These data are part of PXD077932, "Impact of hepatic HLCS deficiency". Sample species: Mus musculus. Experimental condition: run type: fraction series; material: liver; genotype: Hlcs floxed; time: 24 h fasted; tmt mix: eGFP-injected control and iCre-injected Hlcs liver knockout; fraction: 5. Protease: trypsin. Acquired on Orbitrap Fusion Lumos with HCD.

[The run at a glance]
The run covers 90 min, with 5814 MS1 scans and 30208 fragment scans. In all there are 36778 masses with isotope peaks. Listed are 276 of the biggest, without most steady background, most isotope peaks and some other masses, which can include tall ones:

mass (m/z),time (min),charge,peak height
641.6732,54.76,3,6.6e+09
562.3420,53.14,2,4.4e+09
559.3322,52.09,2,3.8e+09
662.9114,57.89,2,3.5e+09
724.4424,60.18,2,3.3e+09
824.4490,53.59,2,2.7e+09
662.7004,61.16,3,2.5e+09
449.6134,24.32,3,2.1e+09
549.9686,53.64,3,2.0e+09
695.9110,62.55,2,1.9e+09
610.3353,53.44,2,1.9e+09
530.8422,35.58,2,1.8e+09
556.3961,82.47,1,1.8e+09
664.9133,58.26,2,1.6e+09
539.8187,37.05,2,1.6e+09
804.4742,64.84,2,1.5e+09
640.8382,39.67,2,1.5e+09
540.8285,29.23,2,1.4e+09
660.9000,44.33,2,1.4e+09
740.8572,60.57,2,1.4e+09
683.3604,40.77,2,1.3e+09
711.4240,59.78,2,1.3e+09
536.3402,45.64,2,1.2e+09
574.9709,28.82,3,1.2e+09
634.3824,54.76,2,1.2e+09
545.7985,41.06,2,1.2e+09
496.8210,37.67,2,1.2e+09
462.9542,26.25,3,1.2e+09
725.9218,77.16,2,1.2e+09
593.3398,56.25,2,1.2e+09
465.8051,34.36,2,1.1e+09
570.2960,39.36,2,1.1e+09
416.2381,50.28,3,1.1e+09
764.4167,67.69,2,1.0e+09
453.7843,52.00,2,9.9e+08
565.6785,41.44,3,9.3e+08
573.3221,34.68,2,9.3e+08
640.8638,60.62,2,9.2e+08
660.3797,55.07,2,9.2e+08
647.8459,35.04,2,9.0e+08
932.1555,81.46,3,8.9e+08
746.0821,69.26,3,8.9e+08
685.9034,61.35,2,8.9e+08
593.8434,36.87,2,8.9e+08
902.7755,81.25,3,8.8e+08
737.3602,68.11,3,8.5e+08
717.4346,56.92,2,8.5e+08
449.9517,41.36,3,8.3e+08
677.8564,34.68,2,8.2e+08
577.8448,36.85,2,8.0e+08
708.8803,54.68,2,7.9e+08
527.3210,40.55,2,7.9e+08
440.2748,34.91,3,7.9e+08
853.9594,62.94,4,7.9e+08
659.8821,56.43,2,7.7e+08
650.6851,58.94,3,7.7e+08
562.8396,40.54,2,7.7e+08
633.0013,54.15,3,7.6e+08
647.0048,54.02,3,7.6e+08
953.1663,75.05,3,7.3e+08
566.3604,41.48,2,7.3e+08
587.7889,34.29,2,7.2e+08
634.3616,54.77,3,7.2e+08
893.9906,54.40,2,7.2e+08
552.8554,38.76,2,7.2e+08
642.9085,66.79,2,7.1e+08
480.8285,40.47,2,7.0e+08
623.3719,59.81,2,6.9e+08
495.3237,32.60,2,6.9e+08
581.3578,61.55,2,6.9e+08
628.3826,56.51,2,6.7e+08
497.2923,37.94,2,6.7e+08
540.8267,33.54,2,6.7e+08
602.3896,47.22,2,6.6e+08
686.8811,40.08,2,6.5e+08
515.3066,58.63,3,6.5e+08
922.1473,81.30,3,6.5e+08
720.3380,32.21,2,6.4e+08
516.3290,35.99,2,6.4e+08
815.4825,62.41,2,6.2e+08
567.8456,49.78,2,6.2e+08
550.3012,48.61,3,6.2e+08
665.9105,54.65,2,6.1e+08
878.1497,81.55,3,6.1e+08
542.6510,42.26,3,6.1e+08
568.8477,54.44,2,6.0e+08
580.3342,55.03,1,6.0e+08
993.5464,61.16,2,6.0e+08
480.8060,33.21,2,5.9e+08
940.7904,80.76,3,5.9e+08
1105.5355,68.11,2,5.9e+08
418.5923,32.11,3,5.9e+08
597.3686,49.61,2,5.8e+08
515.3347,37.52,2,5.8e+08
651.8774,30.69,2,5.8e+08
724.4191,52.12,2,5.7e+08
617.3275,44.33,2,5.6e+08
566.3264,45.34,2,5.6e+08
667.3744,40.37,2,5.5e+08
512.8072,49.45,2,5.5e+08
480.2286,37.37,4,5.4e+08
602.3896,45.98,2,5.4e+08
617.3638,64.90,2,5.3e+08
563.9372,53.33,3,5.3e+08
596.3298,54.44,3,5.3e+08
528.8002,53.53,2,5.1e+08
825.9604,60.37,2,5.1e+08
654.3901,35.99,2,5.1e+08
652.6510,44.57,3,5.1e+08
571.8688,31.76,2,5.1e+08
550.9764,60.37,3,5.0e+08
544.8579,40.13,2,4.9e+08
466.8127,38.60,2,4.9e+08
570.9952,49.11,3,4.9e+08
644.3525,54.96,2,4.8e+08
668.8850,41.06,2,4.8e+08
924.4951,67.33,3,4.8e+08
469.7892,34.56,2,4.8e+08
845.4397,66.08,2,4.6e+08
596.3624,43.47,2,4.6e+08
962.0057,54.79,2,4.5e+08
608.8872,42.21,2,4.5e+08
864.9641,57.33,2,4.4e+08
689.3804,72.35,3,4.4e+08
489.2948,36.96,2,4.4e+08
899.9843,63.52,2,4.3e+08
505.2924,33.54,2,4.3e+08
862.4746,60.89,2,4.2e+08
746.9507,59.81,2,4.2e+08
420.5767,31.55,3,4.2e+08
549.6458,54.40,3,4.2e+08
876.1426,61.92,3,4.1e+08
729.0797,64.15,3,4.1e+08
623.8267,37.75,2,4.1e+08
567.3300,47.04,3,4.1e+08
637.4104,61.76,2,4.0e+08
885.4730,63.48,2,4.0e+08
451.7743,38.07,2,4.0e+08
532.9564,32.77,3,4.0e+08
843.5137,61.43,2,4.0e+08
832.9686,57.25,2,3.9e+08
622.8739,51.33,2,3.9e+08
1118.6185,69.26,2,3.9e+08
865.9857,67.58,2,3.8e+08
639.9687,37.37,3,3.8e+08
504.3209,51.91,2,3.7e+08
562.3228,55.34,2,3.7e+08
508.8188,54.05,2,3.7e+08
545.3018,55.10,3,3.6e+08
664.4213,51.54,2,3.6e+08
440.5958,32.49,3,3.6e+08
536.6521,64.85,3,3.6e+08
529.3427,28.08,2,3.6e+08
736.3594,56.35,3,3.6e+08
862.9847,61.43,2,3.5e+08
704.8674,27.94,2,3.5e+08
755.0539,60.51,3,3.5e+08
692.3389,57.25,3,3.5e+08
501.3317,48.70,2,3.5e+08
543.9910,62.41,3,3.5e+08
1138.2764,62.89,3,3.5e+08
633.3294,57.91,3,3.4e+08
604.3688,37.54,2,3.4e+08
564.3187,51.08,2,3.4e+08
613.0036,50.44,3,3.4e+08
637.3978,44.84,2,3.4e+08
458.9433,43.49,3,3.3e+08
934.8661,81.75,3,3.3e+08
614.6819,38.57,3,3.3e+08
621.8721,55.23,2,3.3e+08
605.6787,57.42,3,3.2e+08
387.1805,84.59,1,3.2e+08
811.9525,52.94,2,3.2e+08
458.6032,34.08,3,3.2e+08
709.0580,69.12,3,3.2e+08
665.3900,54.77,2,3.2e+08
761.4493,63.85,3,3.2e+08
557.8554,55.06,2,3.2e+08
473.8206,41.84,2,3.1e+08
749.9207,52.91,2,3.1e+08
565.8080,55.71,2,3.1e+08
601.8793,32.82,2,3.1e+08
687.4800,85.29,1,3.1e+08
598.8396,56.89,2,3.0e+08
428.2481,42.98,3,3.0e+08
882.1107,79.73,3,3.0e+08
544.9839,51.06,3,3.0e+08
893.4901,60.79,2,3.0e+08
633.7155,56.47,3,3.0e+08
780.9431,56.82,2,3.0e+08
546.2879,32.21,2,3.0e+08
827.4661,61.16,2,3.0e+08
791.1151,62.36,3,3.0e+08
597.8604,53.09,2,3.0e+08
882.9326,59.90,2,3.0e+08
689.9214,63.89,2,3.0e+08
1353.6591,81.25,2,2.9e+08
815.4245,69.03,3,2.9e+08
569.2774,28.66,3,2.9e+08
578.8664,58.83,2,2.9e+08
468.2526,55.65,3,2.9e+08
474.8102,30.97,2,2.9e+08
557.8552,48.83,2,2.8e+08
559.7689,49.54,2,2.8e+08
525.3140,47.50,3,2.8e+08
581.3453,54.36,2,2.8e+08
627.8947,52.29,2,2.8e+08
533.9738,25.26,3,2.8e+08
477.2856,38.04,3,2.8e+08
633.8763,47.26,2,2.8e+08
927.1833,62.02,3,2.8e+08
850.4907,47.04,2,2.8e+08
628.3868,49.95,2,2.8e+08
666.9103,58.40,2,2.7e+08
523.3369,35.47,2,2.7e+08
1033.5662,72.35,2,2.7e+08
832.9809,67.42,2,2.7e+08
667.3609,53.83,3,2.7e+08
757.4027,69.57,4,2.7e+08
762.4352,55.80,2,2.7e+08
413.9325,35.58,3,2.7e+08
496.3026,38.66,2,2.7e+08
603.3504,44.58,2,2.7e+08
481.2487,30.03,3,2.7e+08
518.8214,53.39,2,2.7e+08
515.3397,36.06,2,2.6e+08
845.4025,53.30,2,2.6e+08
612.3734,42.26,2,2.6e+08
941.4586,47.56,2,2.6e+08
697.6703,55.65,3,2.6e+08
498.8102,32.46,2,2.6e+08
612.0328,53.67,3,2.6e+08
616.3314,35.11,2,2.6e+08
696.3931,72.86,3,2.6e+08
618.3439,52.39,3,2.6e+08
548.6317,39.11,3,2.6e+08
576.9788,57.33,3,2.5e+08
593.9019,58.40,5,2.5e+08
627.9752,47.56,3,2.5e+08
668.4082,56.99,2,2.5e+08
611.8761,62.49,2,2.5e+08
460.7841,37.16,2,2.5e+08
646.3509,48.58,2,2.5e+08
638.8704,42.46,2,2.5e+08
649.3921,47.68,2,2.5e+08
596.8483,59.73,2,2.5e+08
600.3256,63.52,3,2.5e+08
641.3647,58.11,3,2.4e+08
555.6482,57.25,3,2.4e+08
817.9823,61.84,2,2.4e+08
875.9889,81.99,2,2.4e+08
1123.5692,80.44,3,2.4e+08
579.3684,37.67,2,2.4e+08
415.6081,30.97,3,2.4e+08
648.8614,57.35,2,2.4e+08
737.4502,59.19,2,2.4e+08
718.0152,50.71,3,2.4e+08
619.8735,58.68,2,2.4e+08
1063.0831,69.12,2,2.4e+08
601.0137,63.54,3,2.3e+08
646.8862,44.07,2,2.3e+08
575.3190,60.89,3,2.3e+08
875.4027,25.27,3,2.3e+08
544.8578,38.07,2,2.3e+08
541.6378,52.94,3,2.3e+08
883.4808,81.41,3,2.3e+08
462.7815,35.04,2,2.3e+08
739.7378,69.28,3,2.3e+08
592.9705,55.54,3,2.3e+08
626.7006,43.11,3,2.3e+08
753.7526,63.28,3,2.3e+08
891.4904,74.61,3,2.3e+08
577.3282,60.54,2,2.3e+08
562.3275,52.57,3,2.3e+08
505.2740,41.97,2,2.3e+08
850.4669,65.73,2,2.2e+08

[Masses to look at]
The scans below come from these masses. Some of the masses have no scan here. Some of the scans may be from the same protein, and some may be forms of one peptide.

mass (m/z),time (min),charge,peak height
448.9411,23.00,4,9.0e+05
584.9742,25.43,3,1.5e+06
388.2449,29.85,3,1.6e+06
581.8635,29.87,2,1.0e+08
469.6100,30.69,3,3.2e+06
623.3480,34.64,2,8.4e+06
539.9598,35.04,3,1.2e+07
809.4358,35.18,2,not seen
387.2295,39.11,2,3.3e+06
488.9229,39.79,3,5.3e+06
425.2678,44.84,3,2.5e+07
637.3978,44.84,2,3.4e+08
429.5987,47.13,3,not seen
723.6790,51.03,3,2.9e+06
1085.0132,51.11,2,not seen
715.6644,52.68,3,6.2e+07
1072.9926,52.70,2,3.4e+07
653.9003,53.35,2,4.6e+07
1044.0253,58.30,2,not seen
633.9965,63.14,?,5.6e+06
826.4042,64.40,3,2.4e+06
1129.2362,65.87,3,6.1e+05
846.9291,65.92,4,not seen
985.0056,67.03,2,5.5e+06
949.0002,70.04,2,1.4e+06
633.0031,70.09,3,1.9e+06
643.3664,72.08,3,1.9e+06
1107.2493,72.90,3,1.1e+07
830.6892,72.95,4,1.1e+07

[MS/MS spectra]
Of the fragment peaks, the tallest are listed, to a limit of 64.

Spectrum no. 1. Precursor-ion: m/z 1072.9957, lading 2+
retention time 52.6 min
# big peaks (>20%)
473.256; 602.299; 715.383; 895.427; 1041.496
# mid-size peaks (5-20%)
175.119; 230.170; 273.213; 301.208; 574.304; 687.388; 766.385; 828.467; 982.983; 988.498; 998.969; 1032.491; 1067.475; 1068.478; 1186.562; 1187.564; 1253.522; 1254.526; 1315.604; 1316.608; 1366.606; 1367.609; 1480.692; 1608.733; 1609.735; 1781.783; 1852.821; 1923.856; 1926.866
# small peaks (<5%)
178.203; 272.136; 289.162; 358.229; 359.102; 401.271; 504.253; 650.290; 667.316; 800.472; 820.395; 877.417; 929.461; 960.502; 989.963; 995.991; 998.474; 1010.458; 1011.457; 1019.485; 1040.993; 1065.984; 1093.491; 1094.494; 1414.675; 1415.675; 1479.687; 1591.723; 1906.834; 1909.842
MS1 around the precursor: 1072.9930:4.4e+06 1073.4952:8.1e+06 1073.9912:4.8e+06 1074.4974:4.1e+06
Annotated peaks:
- y1, 175.119
- intact tag, 230.170
- y2-17, 272.136
- a1, 273.213
- y2, 289.162
- b1, 301.208
- b2, 358.229
- b3, 473.256
- y5, 504.253
- a4, 574.304
- b4, 602.299
- y6-17, 650.290
- y6, 667.316
- a5, 687.388
- b5, 715.383
- y7, 766.385
- a6, 800.472
- b6, 828.467
- y8-18, 877.417
- y8, 895.427
- a7, 960.502
- b7, 988.498
- y9, 1010.458
- y9 13C, 1011.457
- p-64^2, 1040.993
- y10-64, 1093.491
- y10-64 13C, 1094.494
- b9-64, 1186.562
- b9-64 13C, 1187.564
- y11-64, 1253.522
- b10-64, 1315.604
- b10-64 13C, 1316.608
- y12-64, 1366.606
- b11-64, 1414.675
- y13-64, 1479.687
- y14-64, 1608.733
Best candidate: [+229.1629]-AGDEIIC[+57.0215]M[+15.9949]DEVYGGTNR (0.99)
From: Cystathionine gamma-lyase (Cth, Q8VCN5)

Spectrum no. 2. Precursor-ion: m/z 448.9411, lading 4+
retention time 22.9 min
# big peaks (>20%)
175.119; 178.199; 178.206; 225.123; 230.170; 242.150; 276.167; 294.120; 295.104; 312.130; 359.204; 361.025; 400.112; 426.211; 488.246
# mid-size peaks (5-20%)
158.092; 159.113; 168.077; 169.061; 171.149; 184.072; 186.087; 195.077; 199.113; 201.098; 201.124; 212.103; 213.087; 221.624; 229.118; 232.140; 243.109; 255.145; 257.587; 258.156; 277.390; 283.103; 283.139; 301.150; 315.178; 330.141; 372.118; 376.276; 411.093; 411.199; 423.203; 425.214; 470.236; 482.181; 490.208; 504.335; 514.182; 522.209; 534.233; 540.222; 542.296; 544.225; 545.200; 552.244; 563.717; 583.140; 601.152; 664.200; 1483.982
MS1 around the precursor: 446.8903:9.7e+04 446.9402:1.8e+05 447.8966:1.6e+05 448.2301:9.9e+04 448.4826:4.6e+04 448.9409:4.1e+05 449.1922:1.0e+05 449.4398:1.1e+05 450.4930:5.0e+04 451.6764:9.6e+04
Annotated peaks: no assignments
Best candidate: no reliable match

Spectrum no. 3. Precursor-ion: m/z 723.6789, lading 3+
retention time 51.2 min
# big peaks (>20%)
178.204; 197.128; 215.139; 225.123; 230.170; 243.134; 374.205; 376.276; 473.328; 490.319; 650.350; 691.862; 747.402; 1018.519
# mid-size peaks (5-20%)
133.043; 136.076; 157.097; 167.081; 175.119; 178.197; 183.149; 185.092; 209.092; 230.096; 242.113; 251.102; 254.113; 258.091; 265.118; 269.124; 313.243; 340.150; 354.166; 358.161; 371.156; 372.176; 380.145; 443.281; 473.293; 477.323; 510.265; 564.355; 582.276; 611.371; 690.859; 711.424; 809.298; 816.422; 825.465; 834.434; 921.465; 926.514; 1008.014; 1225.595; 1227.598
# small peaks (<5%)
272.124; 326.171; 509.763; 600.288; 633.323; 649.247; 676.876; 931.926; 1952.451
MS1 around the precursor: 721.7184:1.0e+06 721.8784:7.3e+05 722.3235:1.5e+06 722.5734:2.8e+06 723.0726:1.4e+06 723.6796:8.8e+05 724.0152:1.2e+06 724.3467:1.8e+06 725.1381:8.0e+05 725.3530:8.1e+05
Annotated peaks:
- imm(C(cam)), 133.043
- imm(Y), 136.076
- internal-PS-28, 157.097
- internal-PS-18, 167.081
- internal-PS, 185.092
- a2, 215.139
- b2-18, 225.123
- internal-PC[+57.0215]-28, 230.096
- intact tag, 230.170
- b2, 243.134
- internal-PSS-18, 254.113
- internal-PC[+57.0215], 258.091
- internal-YT, 265.118
- internal-PSS, 272.124
- internal-EID-18, 340.150
- b3-18, 354.166
- internal-EID, 358.161
- b3, 372.176
- y4^2, 374.205
- y1, 376.276
- internal-DYT, 380.145
- y2-17, 473.293
- y2, 490.319
- y7^2, 509.763
- b5-18, 582.276
- b5, 600.288
- y3-17, 633.323
- y3, 650.350
- y4, 747.402
- y5-18, 816.422
- y5, 834.434
- y6, 921.465
- y7, 1018.519
Best candidate: EIEIDYTGTEPSSPC[+57.0215]NK[+229.1629] (0.99)
From: Cell cycle control protein 50A (Tmem30a, Q8VEK0)

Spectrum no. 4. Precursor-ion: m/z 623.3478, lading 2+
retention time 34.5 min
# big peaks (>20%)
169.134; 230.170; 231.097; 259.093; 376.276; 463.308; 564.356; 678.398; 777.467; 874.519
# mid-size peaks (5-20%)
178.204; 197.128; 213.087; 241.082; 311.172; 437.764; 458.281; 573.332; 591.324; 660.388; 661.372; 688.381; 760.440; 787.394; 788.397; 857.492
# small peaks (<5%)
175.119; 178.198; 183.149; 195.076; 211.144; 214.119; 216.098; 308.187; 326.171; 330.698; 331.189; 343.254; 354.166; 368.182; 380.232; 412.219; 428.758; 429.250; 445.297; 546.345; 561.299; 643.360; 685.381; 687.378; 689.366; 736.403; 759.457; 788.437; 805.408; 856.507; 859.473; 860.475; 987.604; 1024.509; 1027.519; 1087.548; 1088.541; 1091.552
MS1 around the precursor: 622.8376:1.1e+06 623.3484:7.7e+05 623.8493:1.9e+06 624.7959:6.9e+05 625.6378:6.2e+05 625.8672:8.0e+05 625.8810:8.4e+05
Annotated peaks:
- internal-PV-28, 169.134
- internal-LP-28, 183.149
- internal-PV, 197.128
- internal-LP, 211.144
- internal-VN, 214.119
- internal-NT, 216.098
- intact tag, 230.170
- a2, 231.097
- b2-18, 241.082
- b2, 259.093
- internal-PVN, 311.172
- y4-18^2, 330.698
- y4-17^2, 331.189
- b3-18, 354.166
- y1, 376.276
- y5-18^2, 380.232
- internal-PVNT, 412.219
- y6-18^2, 428.758
- y6-17^2, 429.250
- y6^2, 437.764
- y2-18, 445.297
- y2, 463.308
- y3-18, 546.345
- y3, 564.356
- y4-18, 660.388
- y4-17, 661.372
- y4, 678.398
- y5-18, 759.457
- y5-17, 760.440
- y5, 777.467
- y6-18, 856.507
- y6-17, 857.492
- y6, 874.519
- y7, 987.604
Best candidate: EELPVNTSK[+229.1629] (0.99)
From: Protein LYRIC (Mtdh, Q80WJ7)

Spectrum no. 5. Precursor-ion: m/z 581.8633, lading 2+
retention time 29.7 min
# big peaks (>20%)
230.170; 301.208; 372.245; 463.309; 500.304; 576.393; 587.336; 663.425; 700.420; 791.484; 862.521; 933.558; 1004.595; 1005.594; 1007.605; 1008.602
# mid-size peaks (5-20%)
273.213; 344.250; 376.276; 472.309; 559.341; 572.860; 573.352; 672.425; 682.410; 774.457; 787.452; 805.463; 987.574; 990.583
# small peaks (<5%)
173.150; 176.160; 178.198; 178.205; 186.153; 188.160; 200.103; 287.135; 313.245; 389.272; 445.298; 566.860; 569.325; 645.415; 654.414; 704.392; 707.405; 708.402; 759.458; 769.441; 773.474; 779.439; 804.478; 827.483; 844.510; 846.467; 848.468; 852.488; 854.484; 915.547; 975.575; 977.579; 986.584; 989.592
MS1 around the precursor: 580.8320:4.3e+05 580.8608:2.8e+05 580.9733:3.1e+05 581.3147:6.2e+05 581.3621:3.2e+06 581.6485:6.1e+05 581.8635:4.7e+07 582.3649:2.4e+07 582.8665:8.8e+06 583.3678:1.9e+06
Annotated peaks:
- intact tag, 230.170
- a1, 273.213
- internal-AQS, 287.135
- b1, 301.208
- a2, 344.250
- b2, 372.245
- y1, 376.276
- a3, 472.309
- b3, 500.304
- a4, 559.341
- b4-18, 569.325
- p-18^2, 572.860
- p-17^2, 573.352
- y3, 576.393
- b4, 587.336
- y4-18, 645.415
- y4, 663.425
- a6, 759.458
- b6-18, 769.441
- y5-18, 773.474
- y5-17, 774.457
- b6, 787.452
- y5, 791.484
- y6-18, 844.510
- y6, 862.521
Best candidate: [+229.1629]-AAQSVTK[+229.1629] (0.95)
From: Ubiquitin carboxyl-terminal hydrolase 42 (Usp42, B2RQC2)

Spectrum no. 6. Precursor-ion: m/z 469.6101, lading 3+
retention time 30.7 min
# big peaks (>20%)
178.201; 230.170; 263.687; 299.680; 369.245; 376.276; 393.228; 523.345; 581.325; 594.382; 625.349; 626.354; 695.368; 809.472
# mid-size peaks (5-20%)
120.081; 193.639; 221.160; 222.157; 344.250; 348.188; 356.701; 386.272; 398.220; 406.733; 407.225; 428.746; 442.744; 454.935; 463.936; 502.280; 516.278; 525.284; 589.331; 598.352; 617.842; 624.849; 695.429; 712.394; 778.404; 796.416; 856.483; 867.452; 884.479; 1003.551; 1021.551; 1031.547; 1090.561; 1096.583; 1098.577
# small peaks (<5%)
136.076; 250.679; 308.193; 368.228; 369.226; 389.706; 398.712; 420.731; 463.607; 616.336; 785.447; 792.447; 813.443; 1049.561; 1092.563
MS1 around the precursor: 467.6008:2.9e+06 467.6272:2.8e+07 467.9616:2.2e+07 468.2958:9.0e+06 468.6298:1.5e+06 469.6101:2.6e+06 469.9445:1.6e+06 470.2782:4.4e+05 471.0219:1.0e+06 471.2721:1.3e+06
Annotated peaks:
- imm(F), 120.081
- b1^2, 193.639
- intact tag, 230.170
- b3^2, 299.680
- b4-17^2, 348.188
- b4^2, 356.701
- y1, 376.276
- b1, 386.272
- b5-18^2, 398.220
- b5-17^2, 398.712
- b5^2, 407.225
- b6^2, 442.744
- p-18^3, 463.607
- p-17^3, 463.936
- y7-18^2, 502.280
- b7^2, 516.278
- y2, 523.345
- b3-17, 581.325
- y3, 594.382
- b3, 598.352
- b4-17, 695.368
- y4, 695.429
- b4, 712.394
- a5, 785.447
- y5-17, 792.447
- b5-17, 796.416
- y5, 809.472
- b5, 813.443
- a6, 856.483
- b6-17, 867.452
- b6, 884.479
- y7-18, 1003.551
- y7, 1021.551
- b7, 1031.547
Best candidate: [+229.1629]-RPDNTAFK[+229.1629] (0.99)
From: Cell cycle control protein 50A (Tmem30a, Q8VEK0)

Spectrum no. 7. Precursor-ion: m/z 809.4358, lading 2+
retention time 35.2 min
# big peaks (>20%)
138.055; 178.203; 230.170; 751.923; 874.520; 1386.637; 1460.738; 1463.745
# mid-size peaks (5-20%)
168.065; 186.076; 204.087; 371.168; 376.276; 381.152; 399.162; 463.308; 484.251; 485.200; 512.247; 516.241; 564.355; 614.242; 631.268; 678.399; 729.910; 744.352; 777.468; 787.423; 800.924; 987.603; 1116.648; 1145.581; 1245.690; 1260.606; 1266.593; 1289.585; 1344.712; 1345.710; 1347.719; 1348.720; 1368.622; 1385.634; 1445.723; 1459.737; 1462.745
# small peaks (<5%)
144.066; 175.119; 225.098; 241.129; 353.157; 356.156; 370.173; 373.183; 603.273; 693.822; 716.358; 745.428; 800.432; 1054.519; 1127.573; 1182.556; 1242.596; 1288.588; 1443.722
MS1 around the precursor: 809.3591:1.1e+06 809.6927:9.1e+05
Relative to scan 4, the neutral mass is about 372.18 Da heavier. The peaks in common include that scan's y1, y2, y3, y4, y5, y6 and y7. Moved by the same mass: that scan's b2 to 631.268 (b5 here).
Annotated peaks:
- intact tag, 230.170
- b3-17, 356.156
- b3, 373.183
- y1, 376.276
- y2, 463.308
- b4-17, 485.200
- internal-TREE, 516.241
- y3, 564.355
- a5, 603.273
- b5-17, 614.242
- b5, 631.268
- y4, 678.399
- a6, 716.358
- b6, 744.352
- y11^2, 751.923
- y5, 777.468
- p-18^2, 800.432
- p-17^2, 800.924
- y6, 874.520
- y7, 987.603
- b9, 1054.519
- y8, 1116.648
- b11, 1242.596
- y9, 1245.690
Best candidate: DTREELPVNTSK[+229.1629] (0.99)
From: Protein LYRIC (Mtdh, Q80WJ7)

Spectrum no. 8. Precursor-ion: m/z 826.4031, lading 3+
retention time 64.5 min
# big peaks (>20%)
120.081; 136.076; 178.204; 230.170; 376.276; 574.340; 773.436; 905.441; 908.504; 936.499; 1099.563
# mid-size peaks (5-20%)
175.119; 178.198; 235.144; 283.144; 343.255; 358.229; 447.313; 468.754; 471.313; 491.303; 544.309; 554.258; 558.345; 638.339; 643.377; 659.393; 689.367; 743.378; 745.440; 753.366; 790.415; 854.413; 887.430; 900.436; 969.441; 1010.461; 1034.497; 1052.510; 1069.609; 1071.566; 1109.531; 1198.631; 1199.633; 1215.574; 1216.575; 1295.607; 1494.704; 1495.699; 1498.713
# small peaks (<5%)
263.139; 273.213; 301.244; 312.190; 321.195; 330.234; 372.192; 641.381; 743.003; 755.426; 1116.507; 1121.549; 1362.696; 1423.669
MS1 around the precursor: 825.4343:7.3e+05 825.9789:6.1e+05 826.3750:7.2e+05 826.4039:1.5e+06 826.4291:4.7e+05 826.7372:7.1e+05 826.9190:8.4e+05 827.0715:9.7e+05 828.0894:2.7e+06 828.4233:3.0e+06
Annotated peaks:
- imm(F), 120.081
- imm(Y), 136.076
- intact tag, 230.170
- internal-YV-28, 235.144
- internal-YV, 263.139
- b1, 343.255
- y1, 376.276
- b2, 471.313
- y2, 491.303
- b3, 558.345
- y3-64, 574.340
- y3, 638.339
- b4-18, 641.381
- b4, 659.393
- y4-64, 689.367
- a5, 745.440
- y4, 753.366
- b5-18, 755.426
- b5, 773.436
- y5-64, 790.415
- y5, 854.413
- y6-64, 905.441
- a6, 908.504
- b6, 936.499
- y6, 969.441
- y7-64, 1052.510
- a7, 1071.566
- b7, 1099.563
- y7, 1116.507
- b8, 1198.631
- b8 13C, 1199.633
- y8-64, 1215.574
- y8-64 13C, 1216.575
Best candidate: [+229.1629]-LQSTNYYVYFDTDM[+15.9949]DK[+229.1629] (0.99)
From: All-trans-retinol 13,14-reductase (Retsat, Q64FW2)

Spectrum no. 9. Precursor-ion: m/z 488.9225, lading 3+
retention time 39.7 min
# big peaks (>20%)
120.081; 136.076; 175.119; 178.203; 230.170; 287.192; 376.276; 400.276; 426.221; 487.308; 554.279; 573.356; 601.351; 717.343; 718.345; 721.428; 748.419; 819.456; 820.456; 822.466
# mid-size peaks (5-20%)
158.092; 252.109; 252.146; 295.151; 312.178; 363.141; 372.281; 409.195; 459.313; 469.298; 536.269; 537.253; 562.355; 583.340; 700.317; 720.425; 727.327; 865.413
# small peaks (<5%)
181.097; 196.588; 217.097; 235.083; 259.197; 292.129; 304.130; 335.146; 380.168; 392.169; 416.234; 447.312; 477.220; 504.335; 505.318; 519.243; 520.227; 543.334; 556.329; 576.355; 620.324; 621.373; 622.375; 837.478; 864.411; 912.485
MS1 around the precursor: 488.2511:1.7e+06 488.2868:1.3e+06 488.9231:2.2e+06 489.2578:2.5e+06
Annotated peaks:
- imm(F), 120.081
- imm(Y), 136.076
- y1-17, 158.092
- y1, 175.119
- intact tag, 230.170
- internal-NH, 252.109
- a1, 259.197
- b1, 287.192
- internal-YQ, 292.129
- y2-17, 295.151
- y2, 312.178
- a2, 372.281
- internal-QNH, 380.168
- b2, 400.276
- y3-17, 409.195
- y3, 426.221
- a3, 459.313
- b3-18, 469.298
- b3, 487.308
- y4-18, 536.269
- y4-17, 537.253
- y4, 554.279
- a4, 573.356
- b4-18, 583.340
- b4, 601.351
- y5-17, 700.317
- y5, 717.343
- a5, 720.425
- b5, 748.419
- y6, 864.411
Best candidate: [+229.1629]-GLSNFYQNHR (0.99)
From: Cell cycle control protein 50A (Tmem30a, Q8VEK0)

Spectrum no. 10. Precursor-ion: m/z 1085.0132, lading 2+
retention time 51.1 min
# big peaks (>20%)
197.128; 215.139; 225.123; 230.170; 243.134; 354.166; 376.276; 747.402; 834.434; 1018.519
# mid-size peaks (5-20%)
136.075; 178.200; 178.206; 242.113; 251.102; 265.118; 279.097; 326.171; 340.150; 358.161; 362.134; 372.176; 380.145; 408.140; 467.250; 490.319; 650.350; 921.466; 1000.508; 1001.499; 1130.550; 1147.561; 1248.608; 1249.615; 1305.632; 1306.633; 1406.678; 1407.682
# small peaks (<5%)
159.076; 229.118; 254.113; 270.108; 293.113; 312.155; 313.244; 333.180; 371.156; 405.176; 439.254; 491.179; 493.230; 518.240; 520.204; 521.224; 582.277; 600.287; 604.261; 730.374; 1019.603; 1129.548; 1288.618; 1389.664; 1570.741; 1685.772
The same neutral mass as scan 3, at another charge and at about the same time. Recurring here: that scan's b5, y1, y2, y3, y4, y5, y6 and y7.
Annotated peaks:
- imm(Y), 136.075
- internal-TG, 159.076
- a2, 215.139
- b2-18, 225.123
- internal-ID, 229.118
- intact tag, 230.170
- b2, 243.134
- internal-DY-28, 251.102
- internal-YT, 265.118
- internal-DY, 279.097
- internal-EID-18, 340.150
- b3-18, 354.166
- internal-EID, 358.161
- internal-DYT-18, 362.134
- b3, 372.176
- y1, 376.276
- internal-DYT, 380.145
- b4-18, 467.250
- y2, 490.319
- internal-IDYT, 493.230
- internal-EIDY, 521.224
- b5-18, 582.277
- b5, 600.287
- y3, 650.350
- y4-17, 730.374
- y4, 747.402
- y5, 834.434
- y6, 921.466
- y7-18, 1000.508
- y7-17, 1001.499
- y7, 1018.519
- y8-18, 1129.548
- y8, 1147.561
- y9, 1248.608
- y9 13C, 1249.615
- y10, 1305.632
- y10 13C, 1306.633
- y11, 1406.678
Best candidate: EIEIDYTGTEPSSPC[+57.0215]NK[+229.1629] (0.99)
From: Cell cycle control protein 50A (Tmem30a, Q8VEK0)

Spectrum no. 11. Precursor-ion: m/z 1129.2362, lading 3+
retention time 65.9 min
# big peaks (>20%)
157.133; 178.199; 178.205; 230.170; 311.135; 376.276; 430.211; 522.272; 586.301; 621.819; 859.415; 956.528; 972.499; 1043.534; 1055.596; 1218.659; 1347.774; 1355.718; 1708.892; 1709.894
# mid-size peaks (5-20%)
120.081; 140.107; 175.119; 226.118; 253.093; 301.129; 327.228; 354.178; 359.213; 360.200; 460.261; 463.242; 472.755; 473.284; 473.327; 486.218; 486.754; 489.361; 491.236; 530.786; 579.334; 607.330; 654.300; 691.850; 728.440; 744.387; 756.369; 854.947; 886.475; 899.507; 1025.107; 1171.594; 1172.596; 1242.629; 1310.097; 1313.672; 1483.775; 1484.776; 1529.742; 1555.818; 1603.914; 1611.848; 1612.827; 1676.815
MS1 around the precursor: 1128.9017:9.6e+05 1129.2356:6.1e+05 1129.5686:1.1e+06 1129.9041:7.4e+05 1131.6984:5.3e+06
Annotated peaks:
- imm(F), 120.081
- y1, 175.119
- internal-PGA, 226.118
- intact tag, 230.170
- internal-HD, 253.093
- internal-HY, 301.129
- internal-PGAQ, 354.178
- b1, 359.213
- y3, 360.200
- b5^2, 430.211
- b2, 460.261
- y4, 473.284
- b6^2, 486.754
- internal-PGAQH, 491.236
- b7^2, 522.272
- a3, 579.334
- b8^2, 586.301
- b3, 607.330
- b9^2, 621.819
- internal-PGAQHY, 654.300
- b11-18^2, 691.850
- y7, 728.440
- b4, 744.387
- b12-18^2, 756.369
- y17^2, 854.947
- b5, 859.415
- y9, 899.507
- y10, 956.528
- b6, 972.499
- b7, 1043.534
- y11, 1055.596
- b8, 1171.594
- b8 13C, 1172.596
- y12, 1218.659
- b9, 1242.629
- b10, 1313.672
- y13, 1355.718
- y14, 1483.775
- y14 13C, 1484.776
- b12, 1529.742
- y16, 1611.848
- b13, 1676.815
- y17, 1708.892
- y17 13C, 1709.894
Best candidate: [+229.1629]-ETFHDIAQAASEFPGAQHYVGGNAALIGQR isolated at M+1 (0.99)
From: ADP-dependent glucokinase (Adpgk, Q8VDL4)

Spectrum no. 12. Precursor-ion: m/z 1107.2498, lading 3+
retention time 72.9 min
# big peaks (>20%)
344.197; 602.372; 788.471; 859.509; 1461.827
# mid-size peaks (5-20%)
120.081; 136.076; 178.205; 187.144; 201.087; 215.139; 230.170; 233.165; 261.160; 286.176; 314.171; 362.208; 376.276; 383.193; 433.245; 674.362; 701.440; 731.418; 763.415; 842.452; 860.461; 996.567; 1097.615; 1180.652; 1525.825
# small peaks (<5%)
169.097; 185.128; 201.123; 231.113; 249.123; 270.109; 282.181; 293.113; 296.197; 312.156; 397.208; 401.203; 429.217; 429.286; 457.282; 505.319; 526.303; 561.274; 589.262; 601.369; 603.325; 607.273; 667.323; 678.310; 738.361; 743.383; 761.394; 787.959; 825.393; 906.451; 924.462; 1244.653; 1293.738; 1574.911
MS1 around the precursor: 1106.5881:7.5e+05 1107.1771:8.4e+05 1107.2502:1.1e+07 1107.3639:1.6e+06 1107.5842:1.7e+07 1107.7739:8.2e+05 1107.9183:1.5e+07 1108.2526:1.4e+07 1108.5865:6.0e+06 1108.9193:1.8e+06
Annotated peaks:
- imm(F), 120.081
- imm(Y), 136.076
- internal-PA, 169.097
- internal-LA, 185.128
- internal-TL-28, 187.144
- internal-AE, 201.087
- internal-SL, 201.123
- internal-TL, 215.139
- intact tag, 230.170
- internal-FT-18, 231.113
- a2, 233.165
- internal-FT, 249.123
- b2, 261.160
- internal-LPA, 282.181
- internal-TLA, 286.176
- internal-YE, 293.113
- internal-LAE, 314.171
- b3-18, 344.197
- b3, 362.208
- y1, 376.276
- internal-LAES, 401.203
- internal-PAIM[+15.9949], 429.217
- internal-FTLA, 433.245
- b4-18, 457.282
- y2, 505.319
- y3, 602.372
- internal-PAIM[+15.9949]TH, 667.323
- y4, 701.440
- y12-64^2, 731.418
- y12^2, 763.415
- y5, 788.471
- y6, 859.509
- y7, 996.567
- y8, 1097.615
- y9-64, 1180.652
- y9, 1244.653
- y10-64, 1293.738
- y12-64, 1461.827
- y12, 1525.825
- y13-64, 1574.911
Best candidate: LFTLAESLGGYESLAELPAIM[+15.9949]THASVPEK[+229.1629] (0.90)
From: Cystathionine gamma-lyase (Cth, Q8VCN5)

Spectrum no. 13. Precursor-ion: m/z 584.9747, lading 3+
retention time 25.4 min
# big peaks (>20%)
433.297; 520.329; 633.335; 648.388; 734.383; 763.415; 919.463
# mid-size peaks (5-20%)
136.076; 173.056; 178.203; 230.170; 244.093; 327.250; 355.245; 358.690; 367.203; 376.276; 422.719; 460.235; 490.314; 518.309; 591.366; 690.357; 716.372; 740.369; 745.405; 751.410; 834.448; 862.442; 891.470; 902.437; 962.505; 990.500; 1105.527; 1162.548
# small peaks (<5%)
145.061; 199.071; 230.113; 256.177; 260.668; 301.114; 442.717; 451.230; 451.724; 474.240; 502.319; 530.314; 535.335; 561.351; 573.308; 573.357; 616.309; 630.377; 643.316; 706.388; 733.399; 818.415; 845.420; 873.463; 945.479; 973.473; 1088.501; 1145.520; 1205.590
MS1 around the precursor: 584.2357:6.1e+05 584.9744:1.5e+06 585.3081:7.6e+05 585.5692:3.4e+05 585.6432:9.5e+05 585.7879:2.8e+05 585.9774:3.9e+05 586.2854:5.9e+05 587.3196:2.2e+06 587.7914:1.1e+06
Annotated peaks:
- imm(Y), 136.076
- internal-SG, 145.061
- internal-DG, 173.056
- internal-TQ, 230.113
- intact tag, 230.170
- internal-GAD, 244.093
- b2, 256.177
- y3^2, 260.668
- internal-GADG, 301.114
- a3, 327.250
- b3, 355.245
- b6-18^2, 358.690
- y1, 376.276
- b7-18^2, 422.719
- y2, 433.297
- b8-18^2, 451.230
- b8-17^2, 451.724
- b8^2, 460.235
- a4, 490.314
- y3-18, 502.319
- b4, 518.309
- y3, 520.329
- y4-18, 573.357
- y4, 591.366
- b5-17, 616.309
- y5-18, 630.377
- b5, 633.335
- y5, 648.388
- a6, 706.388
- b6-18, 716.372
- b6, 734.383
- y13-18^2, 740.369
- y6-18, 745.405
- y6, 763.415
- y7, 834.448
- b7-17, 845.420
- b7, 862.442
- y8-18, 873.463
- y8, 891.470
- b8-17, 902.437
- b8, 919.463
- a9, 962.505
- b9-17, 973.473
- b9, 990.500
- b10-17, 1088.501
- b10, 1105.527
- b11-17, 1145.520
- b11, 1162.548
Best candidate: RVVYDTQGADGASGK[+229.1629] (0.99)
From: Ras-related protein Rab-27B (Rab27b, Q99P58)

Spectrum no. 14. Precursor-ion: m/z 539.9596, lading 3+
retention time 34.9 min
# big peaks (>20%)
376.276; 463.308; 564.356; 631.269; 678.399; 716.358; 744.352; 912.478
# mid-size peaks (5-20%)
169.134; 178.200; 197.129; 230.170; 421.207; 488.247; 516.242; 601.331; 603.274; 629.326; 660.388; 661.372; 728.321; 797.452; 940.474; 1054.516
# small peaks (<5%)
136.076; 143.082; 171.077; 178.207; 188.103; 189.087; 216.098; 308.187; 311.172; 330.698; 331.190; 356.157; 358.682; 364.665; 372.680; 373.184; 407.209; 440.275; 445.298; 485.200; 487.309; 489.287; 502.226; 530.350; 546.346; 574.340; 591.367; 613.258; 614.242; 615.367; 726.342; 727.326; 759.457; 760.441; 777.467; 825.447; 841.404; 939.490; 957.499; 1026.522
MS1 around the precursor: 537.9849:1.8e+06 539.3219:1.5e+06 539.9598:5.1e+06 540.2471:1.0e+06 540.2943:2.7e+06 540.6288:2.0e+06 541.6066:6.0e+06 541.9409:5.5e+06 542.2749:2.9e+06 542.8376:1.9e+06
The same neutral mass as scan 7, at another charge and at about the same time. Shared peaks include scan 7's b5, b6, b9, y1, y2, y3, y4 and y5.
Annotated peaks:
- internal-PV-28, 169.134
- internal-NT-28, 188.103
- a2, 189.087
- internal-PV, 197.129
- internal-NT, 216.098
- intact tag, 230.170
- internal-PVN, 311.172
- y4-18^2, 330.698
- y4-17^2, 331.190
- b3-17, 356.157
- b6^2, 372.680
- b3, 373.184
- y1, 376.276
- b7^2, 421.207
- y2-18, 445.298
- y2, 463.308
- b4-17, 485.200
- b4, 502.226
- internal-TREE, 516.242
- y3-18, 546.346
- y3, 564.356
- a5, 603.274
- b5-18, 613.258
- b5-17, 614.242
- b5, 631.269
- y4-18, 660.388
- y4-17, 661.372
- y4, 678.399
- a6, 716.358
- b6-18, 726.342
- b6-17, 727.326
- b6, 744.352
- y5-18, 759.457
- y5-17, 760.441
- y5, 777.467
- b7, 841.404
- a8, 912.478
- b8, 940.474
- a9, 1026.522
- b9, 1054.516
Best candidate: DTREELPVNTSK[+229.1629] (0.99)
From: Protein LYRIC (Mtdh, Q80WJ7)

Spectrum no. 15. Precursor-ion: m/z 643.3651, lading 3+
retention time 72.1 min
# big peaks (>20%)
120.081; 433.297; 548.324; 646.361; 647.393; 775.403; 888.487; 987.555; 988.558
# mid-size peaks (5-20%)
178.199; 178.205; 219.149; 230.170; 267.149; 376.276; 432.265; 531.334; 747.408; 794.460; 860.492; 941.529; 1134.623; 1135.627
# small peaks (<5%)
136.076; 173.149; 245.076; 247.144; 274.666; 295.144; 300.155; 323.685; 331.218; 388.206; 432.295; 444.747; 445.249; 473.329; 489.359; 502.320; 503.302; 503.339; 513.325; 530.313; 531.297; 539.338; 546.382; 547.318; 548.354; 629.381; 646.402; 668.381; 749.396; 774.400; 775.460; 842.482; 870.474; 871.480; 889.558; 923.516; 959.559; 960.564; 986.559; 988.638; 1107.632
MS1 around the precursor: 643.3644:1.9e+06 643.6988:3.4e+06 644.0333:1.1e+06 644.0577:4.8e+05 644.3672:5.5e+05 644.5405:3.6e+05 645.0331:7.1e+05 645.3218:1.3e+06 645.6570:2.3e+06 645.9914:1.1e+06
Annotated peaks:
- imm(F), 120.081
- internal-VF-28, 219.149
- intact tag, 230.170
- internal-DE, 245.076
- internal-VF, 247.144
- internal-FF-28, 267.149
- y3^2, 274.666
- internal-FF, 295.144
- b1, 331.218
- y1, 376.276
- b2, 432.265
- y2, 433.297
- a3, 503.339
- b3-18, 513.325
- y3-18, 530.313
- y3-17, 531.297
- b3, 531.334
- y3, 548.324
- y4-18, 629.381
- b4, 646.361
- y4, 647.393
- a5, 747.408
- b5, 775.403
- y5, 794.460
- a6, 860.492
- b6-18, 870.474
- b6, 888.487
- y6, 941.529
- a7, 959.559
- a7 13C, 960.564
- b7, 987.555
- b7 13C, 988.558
- b8, 1134.623
Best candidate: [+229.1629]-TTVDELVFFVN[+0.9840]GK[+229.1629] (0.99)
From: Xanthine dehydrogenase/oxidase (Xdh, Q00519)

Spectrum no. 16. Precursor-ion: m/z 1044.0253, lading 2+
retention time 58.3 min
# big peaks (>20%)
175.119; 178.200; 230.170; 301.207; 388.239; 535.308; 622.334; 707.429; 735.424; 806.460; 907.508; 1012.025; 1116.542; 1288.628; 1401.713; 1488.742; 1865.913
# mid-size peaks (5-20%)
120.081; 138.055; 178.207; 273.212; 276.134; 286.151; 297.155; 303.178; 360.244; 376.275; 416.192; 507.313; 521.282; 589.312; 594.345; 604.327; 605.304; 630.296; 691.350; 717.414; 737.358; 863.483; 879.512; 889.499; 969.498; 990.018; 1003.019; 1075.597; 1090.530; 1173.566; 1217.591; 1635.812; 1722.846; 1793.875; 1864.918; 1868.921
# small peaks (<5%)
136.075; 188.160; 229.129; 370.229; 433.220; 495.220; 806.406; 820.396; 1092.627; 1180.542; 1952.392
Annotated peaks:
- imm(F), 120.081
- y1, 175.119
- intact tag, 230.170
- a1, 273.212
- internal-FQ, 276.134
- y2-17, 286.151
- internal-PAQ, 297.155
- b1, 301.207
- y2, 303.178
- a2, 360.244
- b2-18, 370.229
- b2, 388.239
- y3-17, 433.220
- a3, 507.313
- y4, 521.282
- b3, 535.308
- a4, 594.345
- b4-18, 604.327
- y5-17, 605.304
- b4, 622.334
- a5, 707.429
- b5-18, 717.414
- b5, 735.424
- y6, 737.358
- b6, 806.460
- y7-64, 820.396
- a7, 879.512
- b7-18, 889.499
- b7, 907.508
- p-64^2, 1012.025
- b9, 1075.597
- y10-64, 1116.542
- y10, 1180.542
- y11-64, 1217.591
- y12-64, 1288.628
- y13-64, 1401.713
- y14-64, 1488.742
- y15-64, 1635.812
- y16-64, 1722.846
Best candidate: [+229.1629]-ASFSLATPAQM[+15.9949]DTAFQR (0.99)
From: Kynurenine/alpha-aminoadipate aminotransferase, mitochondrial (Aadat, Q9WVM8)

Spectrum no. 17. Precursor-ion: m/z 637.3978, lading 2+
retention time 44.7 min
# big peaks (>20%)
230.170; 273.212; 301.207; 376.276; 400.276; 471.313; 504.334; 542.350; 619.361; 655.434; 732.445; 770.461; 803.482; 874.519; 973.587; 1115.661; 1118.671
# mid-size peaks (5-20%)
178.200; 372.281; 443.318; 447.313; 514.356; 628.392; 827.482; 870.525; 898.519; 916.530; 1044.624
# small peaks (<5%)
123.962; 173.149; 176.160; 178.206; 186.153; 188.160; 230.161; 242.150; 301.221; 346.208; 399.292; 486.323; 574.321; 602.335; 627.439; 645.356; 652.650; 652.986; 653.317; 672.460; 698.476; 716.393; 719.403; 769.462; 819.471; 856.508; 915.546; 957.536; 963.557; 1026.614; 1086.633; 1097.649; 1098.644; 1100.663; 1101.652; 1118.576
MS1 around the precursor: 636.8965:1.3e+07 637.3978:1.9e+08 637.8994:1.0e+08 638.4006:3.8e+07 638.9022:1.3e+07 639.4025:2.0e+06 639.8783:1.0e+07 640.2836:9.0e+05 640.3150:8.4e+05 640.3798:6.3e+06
Annotated peaks:
- intact tag, 230.170
- internal-VAA, 242.150
- a1, 273.212
- b1, 301.207
- a2, 372.281
- y1, 376.276
- b2, 400.276
- a3, 443.318
- y2, 447.313
- b3, 471.313
- y3-18, 486.323
- y3, 504.334
- a4, 514.356
- b4, 542.350
- y4-17, 602.335
- y4, 619.361
- a5, 627.439
- p-18^2, 628.392
- b5, 655.434
- y5, 732.445
- b6, 770.461
- y6, 803.482
- b7, 827.482
- y7-18, 856.508
- a8, 870.525
- y7, 874.519
- b8, 898.519
- y8, 973.587
Best candidate: [+229.1629]-AVAALDGAK[+229.1629] (0.99)
From: Cystathionine gamma-lyase (Cth, Q8VCN5)

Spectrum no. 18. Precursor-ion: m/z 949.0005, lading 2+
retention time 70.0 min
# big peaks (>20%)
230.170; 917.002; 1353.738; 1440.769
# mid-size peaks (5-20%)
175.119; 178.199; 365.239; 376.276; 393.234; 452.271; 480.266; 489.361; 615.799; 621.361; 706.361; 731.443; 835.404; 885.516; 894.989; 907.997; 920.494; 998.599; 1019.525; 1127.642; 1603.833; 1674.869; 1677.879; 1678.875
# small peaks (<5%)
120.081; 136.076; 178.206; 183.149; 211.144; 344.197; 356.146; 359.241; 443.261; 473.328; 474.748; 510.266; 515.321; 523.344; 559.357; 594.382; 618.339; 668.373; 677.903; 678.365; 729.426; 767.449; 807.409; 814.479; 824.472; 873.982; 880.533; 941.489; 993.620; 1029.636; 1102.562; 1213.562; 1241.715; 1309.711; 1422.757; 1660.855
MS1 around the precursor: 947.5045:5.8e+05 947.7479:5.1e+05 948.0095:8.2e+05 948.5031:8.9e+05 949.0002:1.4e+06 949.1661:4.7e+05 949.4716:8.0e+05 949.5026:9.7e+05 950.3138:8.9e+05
Annotated peaks:
- imm(Y), 136.076
- y1, 175.119
- intact tag, 230.170
- internal-PEE, 356.146
- y3, 359.241
- a1, 365.239
- b1, 393.234
- y4-17, 443.261
- a2, 452.271
- b2, 480.266
- y5, 559.357
- a4, 678.365
- b4, 706.361
- y7, 731.443
- a5, 807.409
- y8-64, 814.479
- b5, 835.404
- y9-64, 885.516
- p-64^2, 917.002
- y10-64, 998.599
- b7, 1019.525
- b8-64, 1102.562
- y11-64, 1127.642
- y13-64, 1353.738
- y14-64, 1440.769
Best candidate: [+229.1629]-YSPEEIAM[+15.9949]ATVTALR (0.99)
From: Fructose-bisphosphate aldolase C (Aldoc, P05063)

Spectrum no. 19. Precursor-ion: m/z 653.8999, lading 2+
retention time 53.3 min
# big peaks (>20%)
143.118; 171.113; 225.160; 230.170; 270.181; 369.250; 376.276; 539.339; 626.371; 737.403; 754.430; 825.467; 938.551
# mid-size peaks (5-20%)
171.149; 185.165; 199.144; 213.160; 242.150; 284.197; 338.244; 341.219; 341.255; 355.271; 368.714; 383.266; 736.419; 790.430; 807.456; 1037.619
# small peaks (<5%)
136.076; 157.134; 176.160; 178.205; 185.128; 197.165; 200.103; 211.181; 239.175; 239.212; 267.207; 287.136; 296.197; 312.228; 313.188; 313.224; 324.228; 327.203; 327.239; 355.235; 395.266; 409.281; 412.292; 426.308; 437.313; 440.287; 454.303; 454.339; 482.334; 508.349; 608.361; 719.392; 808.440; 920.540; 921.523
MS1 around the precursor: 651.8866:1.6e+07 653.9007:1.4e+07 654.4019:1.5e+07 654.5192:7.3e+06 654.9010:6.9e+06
Annotated peaks:
- imm(Y), 136.076
- a2, 143.118
- internal-LA-28, 157.134
- b2, 171.113
- internal-VV-28, 171.149
- internal-LA, 185.128
- internal-IV-28, 185.165
- internal-VV, 199.144
- internal-AQ, 200.103
- internal-IV, 213.160
- intact tag, 230.170
- b3, 270.181
- internal-VLA, 284.197
- internal-AQS, 287.136
- internal-IVV, 312.228
- internal-LAQ, 313.188
- a4, 341.255
- b4, 369.250
- y1, 376.276
- internal-VVLA, 383.266
- a5, 454.339
- b5, 482.334
- y2, 539.339
- y3-18, 608.361
- y3, 626.371
- y4-18, 736.419
- y4-17, 737.403
- y4, 754.430
- y5-18, 807.456
- y5-17, 808.440
- y5, 825.467
- y6-18, 920.540
- y6-17, 921.523
- y6, 938.551
- y7, 1037.619
Best candidate: GIVVLAQSYK[+229.1629] (0.99)
From: Aldo-keto reductase family 1, member C19 (Akr1c19, G3X9Y6)

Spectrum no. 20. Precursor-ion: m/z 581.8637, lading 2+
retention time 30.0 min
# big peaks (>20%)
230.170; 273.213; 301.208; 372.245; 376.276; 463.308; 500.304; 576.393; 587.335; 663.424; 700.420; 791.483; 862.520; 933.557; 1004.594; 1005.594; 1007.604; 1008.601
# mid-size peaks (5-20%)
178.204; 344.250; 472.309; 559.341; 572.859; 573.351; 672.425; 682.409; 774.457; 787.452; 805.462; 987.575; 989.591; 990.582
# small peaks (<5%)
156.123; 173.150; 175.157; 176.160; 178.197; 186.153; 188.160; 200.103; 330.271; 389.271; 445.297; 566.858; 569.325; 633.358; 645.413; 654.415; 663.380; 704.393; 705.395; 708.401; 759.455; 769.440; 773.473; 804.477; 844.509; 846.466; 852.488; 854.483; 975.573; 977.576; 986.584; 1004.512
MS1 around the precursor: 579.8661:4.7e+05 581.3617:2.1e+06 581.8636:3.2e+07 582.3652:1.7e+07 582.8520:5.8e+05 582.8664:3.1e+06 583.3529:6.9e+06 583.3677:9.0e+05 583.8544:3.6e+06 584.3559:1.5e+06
Same precursor as scan 5 and at about the same time. Shared peaks include that scan's b3, b4, b6, y1, y3, y4, y5 and y6.
Annotated peaks:
- intact tag, 230.170
- a1, 273.213
- b1, 301.208
- a2, 344.250
- b2, 372.245
- y1, 376.276
- a3, 472.309
- b3, 500.304
- a4, 559.341
- b4-18, 569.325
- p-18^2, 572.859
- p-17^2, 573.351
- y3, 576.393
- b4, 587.335
- y4-18, 645.413
- y4, 663.424
- a6, 759.455
- b6-18, 769.440
- y5-18, 773.473
- y5-17, 774.457
- b6, 787.452
- y5, 791.483
- y6-18, 844.509
- y6, 862.520
Best candidate: [+229.1629]-AAQSVTK[+229.1629] (0.98)
From: Ubiquitin carboxyl-terminal hydrolase 42 (Usp42, B2RQC2)

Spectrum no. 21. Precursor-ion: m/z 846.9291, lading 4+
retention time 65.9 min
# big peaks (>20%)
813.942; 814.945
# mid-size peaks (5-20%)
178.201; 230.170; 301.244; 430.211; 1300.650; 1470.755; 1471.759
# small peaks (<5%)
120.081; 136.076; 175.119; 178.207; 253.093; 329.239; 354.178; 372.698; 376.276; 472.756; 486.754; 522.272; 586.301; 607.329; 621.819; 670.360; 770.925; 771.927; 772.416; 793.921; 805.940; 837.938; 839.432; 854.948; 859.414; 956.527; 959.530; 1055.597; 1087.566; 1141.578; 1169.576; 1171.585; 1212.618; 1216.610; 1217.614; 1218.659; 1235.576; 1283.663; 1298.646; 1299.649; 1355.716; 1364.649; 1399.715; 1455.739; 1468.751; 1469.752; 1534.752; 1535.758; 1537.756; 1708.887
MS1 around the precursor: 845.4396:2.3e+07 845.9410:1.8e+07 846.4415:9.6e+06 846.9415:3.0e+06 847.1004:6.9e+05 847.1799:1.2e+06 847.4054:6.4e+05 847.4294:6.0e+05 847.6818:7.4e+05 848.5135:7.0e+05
Annotated peaks:
- imm(F), 120.081
- imm(Y), 136.076
- y1, 175.119
- intact tag, 230.170
- internal-PGAQ, 354.178
- b4^2, 372.698
- b5^2, 430.211
- b6^2, 486.754
- b7^2, 522.272
- b8^2, 586.301
- b3, 607.329
- b9^2, 621.819
- y17^2, 854.948
- b5, 859.414
- y10, 956.527
- y11, 1055.597
- b8, 1171.585
- y12, 1218.659
- y13, 1355.716
- b24^2, 1364.649
- y17, 1708.887
Best candidate: [+229.1629]-ETFHDIAQAASEFPGAQHYVGGNAALIGQR (0.90)
From: ADP-dependent glucokinase (Adpgk, Q8VDL4)

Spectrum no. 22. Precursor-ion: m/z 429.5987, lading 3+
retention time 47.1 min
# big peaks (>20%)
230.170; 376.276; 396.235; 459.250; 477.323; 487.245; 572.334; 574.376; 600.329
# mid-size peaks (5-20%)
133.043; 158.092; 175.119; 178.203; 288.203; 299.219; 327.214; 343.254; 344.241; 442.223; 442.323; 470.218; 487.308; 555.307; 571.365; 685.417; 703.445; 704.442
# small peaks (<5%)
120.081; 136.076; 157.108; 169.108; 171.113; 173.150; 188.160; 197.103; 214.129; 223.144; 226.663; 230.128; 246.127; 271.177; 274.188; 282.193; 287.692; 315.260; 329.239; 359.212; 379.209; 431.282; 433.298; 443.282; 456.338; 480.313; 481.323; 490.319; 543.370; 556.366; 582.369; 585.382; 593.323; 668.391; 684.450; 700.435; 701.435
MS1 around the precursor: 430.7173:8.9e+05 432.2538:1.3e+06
Annotated peaks:
- imm(C(cam)), 133.043
- internal-GL, 171.113
- b2-17, 197.103
- b2, 214.129
- intact tag, 230.170
- y3^2, 287.692
- a3, 299.219
- b3, 327.214
- y1, 376.276
- a4, 459.250
- b4-17, 470.218
- y2, 477.323
- b4, 487.245
- y3-18, 556.366
- a5, 572.334
- y3, 574.376
- b5, 600.329
Best candidate: RGLC[+57.0215]IIPTK[+229.1629] (0.99)
From: Xanthine dehydrogenase/oxidase (Xdh, Q00519)

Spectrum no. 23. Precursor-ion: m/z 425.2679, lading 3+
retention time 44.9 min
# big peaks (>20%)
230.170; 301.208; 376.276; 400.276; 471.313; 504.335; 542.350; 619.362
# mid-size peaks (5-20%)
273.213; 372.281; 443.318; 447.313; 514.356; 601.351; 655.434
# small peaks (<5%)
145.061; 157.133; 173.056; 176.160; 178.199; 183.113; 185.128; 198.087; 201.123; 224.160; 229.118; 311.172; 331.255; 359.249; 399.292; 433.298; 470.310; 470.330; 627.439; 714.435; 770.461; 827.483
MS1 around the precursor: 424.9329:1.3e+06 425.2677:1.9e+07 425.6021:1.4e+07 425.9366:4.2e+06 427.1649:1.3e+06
The same neutral mass as scan 17, in a different charge state and at about the same time. Shared peaks include that scan's b4, b5, b6, b7, y1, y2, y3 and y4.
Annotated peaks:
- internal-DG-28, 145.061
- internal-AL-28, 157.133
- internal-DG, 173.056
- internal-AL, 185.128
- internal-LD-28, 201.123
- y2^2, 224.160
- internal-LD, 229.118
- intact tag, 230.170
- a1, 273.213
- b1, 301.208
- y1-17, 359.249
- a2, 372.281
- y1, 376.276
- b2, 400.276
- a3, 443.318
- y2, 447.313
- b3, 471.313
- y3, 504.335
- a4, 514.356
- b4, 542.350
- y4-18, 601.351
- y4, 619.362
- a5, 627.439
- b5, 655.434
- y5-18, 714.435
- b6, 770.461
- b7, 827.483
Best candidate: [+229.1629]-AVAALDGAK[+229.1629] (0.99)
From: Cystathionine gamma-lyase (Cth, Q8VCN5)

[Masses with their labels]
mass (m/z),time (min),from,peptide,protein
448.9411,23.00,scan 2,unknown,-
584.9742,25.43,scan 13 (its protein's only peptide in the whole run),RVVYDTQGADGASGK[+229.1629],Rab27b (rests on one peptide)
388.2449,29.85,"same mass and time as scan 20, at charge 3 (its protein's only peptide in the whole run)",[+229.1629]-AAQSVTK[+229.1629],Usp42 (rests on one peptide)
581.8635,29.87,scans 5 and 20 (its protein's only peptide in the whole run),[+229.1629]-AAQSVTK[+229.1629],Usp42 (rests on one peptide)
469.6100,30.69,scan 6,[+229.1629]-RPDNTAFK[+229.1629],Tmem30a
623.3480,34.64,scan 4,EELPVNTSK[+229.1629],Mtdh
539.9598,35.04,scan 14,DTREELPVNTSK[+229.1629],Mtdh
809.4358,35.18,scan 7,DTREELPVNTSK[+229.1629],Mtdh
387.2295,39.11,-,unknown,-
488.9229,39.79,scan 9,[+229.1629]-GLSNFYQNHR,Tmem30a
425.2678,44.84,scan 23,[+229.1629]-AVAALDGAK[+229.1629],Cth
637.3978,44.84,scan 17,[+229.1629]-AVAALDGAK[+229.1629],Cth
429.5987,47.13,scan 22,RGLC[+57.0215]IIPTK[+229.1629],Xdh
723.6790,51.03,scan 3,EIEIDYTGTEPSSPC[+57.0215]NK[+229.1629],Tmem30a
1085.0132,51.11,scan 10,EIEIDYTGTEPSSPC[+57.0215]NK[+229.1629],Tmem30a
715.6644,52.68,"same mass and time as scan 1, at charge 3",[+229.1629]-AGDEIIC[+57.0215]M[+15.9949]DEVYGGTNR,Cth
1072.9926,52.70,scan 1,[+229.1629]-AGDEIIC[+57.0215]M[+15.9949]DEVYGGTNR,Cth
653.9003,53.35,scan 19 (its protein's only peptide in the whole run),GIVVLAQSYK[+229.1629],Akr1c19 (rests on one peptide)
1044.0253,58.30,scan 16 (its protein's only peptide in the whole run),[+229.1629]-ASFSLATPAQM[+15.9949]DTAFQR,Aadat (rests on one peptide)
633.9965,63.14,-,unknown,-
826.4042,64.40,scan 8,[+229.1629]-LQSTNYYVYFDTDM[+15.9949]DK[+229.1629],Retsat
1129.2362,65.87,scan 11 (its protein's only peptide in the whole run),[+229.1629]-ETFHDIAQAASEFPGAQHYVGGNAALIGQR isolated at M+1,Adpgk (rests on one peptide)
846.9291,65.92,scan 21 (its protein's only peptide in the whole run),[+229.1629]-ETFHDIAQAASEFPGAQHYVGGNAALIGQR,Adpgk (rests on one peptide)
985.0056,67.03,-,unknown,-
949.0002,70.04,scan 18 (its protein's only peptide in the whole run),[+229.1629]-YSPEEIAM[+15.9949]ATVTALR,Aldoc (rests on one peptide)
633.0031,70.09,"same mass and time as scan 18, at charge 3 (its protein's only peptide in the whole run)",[+229.1629]-YSPEEIAM[+15.9949]ATVTALR,Aldoc (rests on one peptide)
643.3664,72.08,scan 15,[+229.1629]-TTVDELVFFVN[+0.9840]GK[+229.1629],Xdh
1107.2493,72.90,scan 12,LFTLAESLGGYESLAELPAIM[+15.9949]THASVPEK[+229.1629],Cth
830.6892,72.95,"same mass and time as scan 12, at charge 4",LFTLAESLGGYESLAELPAIM[+15.9949]THASVPEK[+229.1629],Cth

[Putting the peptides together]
- Scans 1, 12, 17 and 23: 3 peptides of Cystathionine gamma-lyase (Cth, Q8VCN5). These scans cover residues 73-81, 102-118 and 333-361 of its 398 residues.
- Scans 3, 6, 9 and 10: 3 peptides of Cell cycle control protein 50A (Tmem30a, Q8VEK0). These scans cover residues 27-34, 77-93 and 123-132 of its 364 residues.
- Scans 4, 7 and 14: 2 peptides of Protein LYRIC (Mtdh, Q80WJ7). These scans cover residues 465-476 of its 579 residues.
- Scans 15 and 22: 2 peptides of Xanthine dehydrogenase/oxidase (Xdh, Q00519). These scans cover residues 4-16 and 999-1007 of its 1335 residues.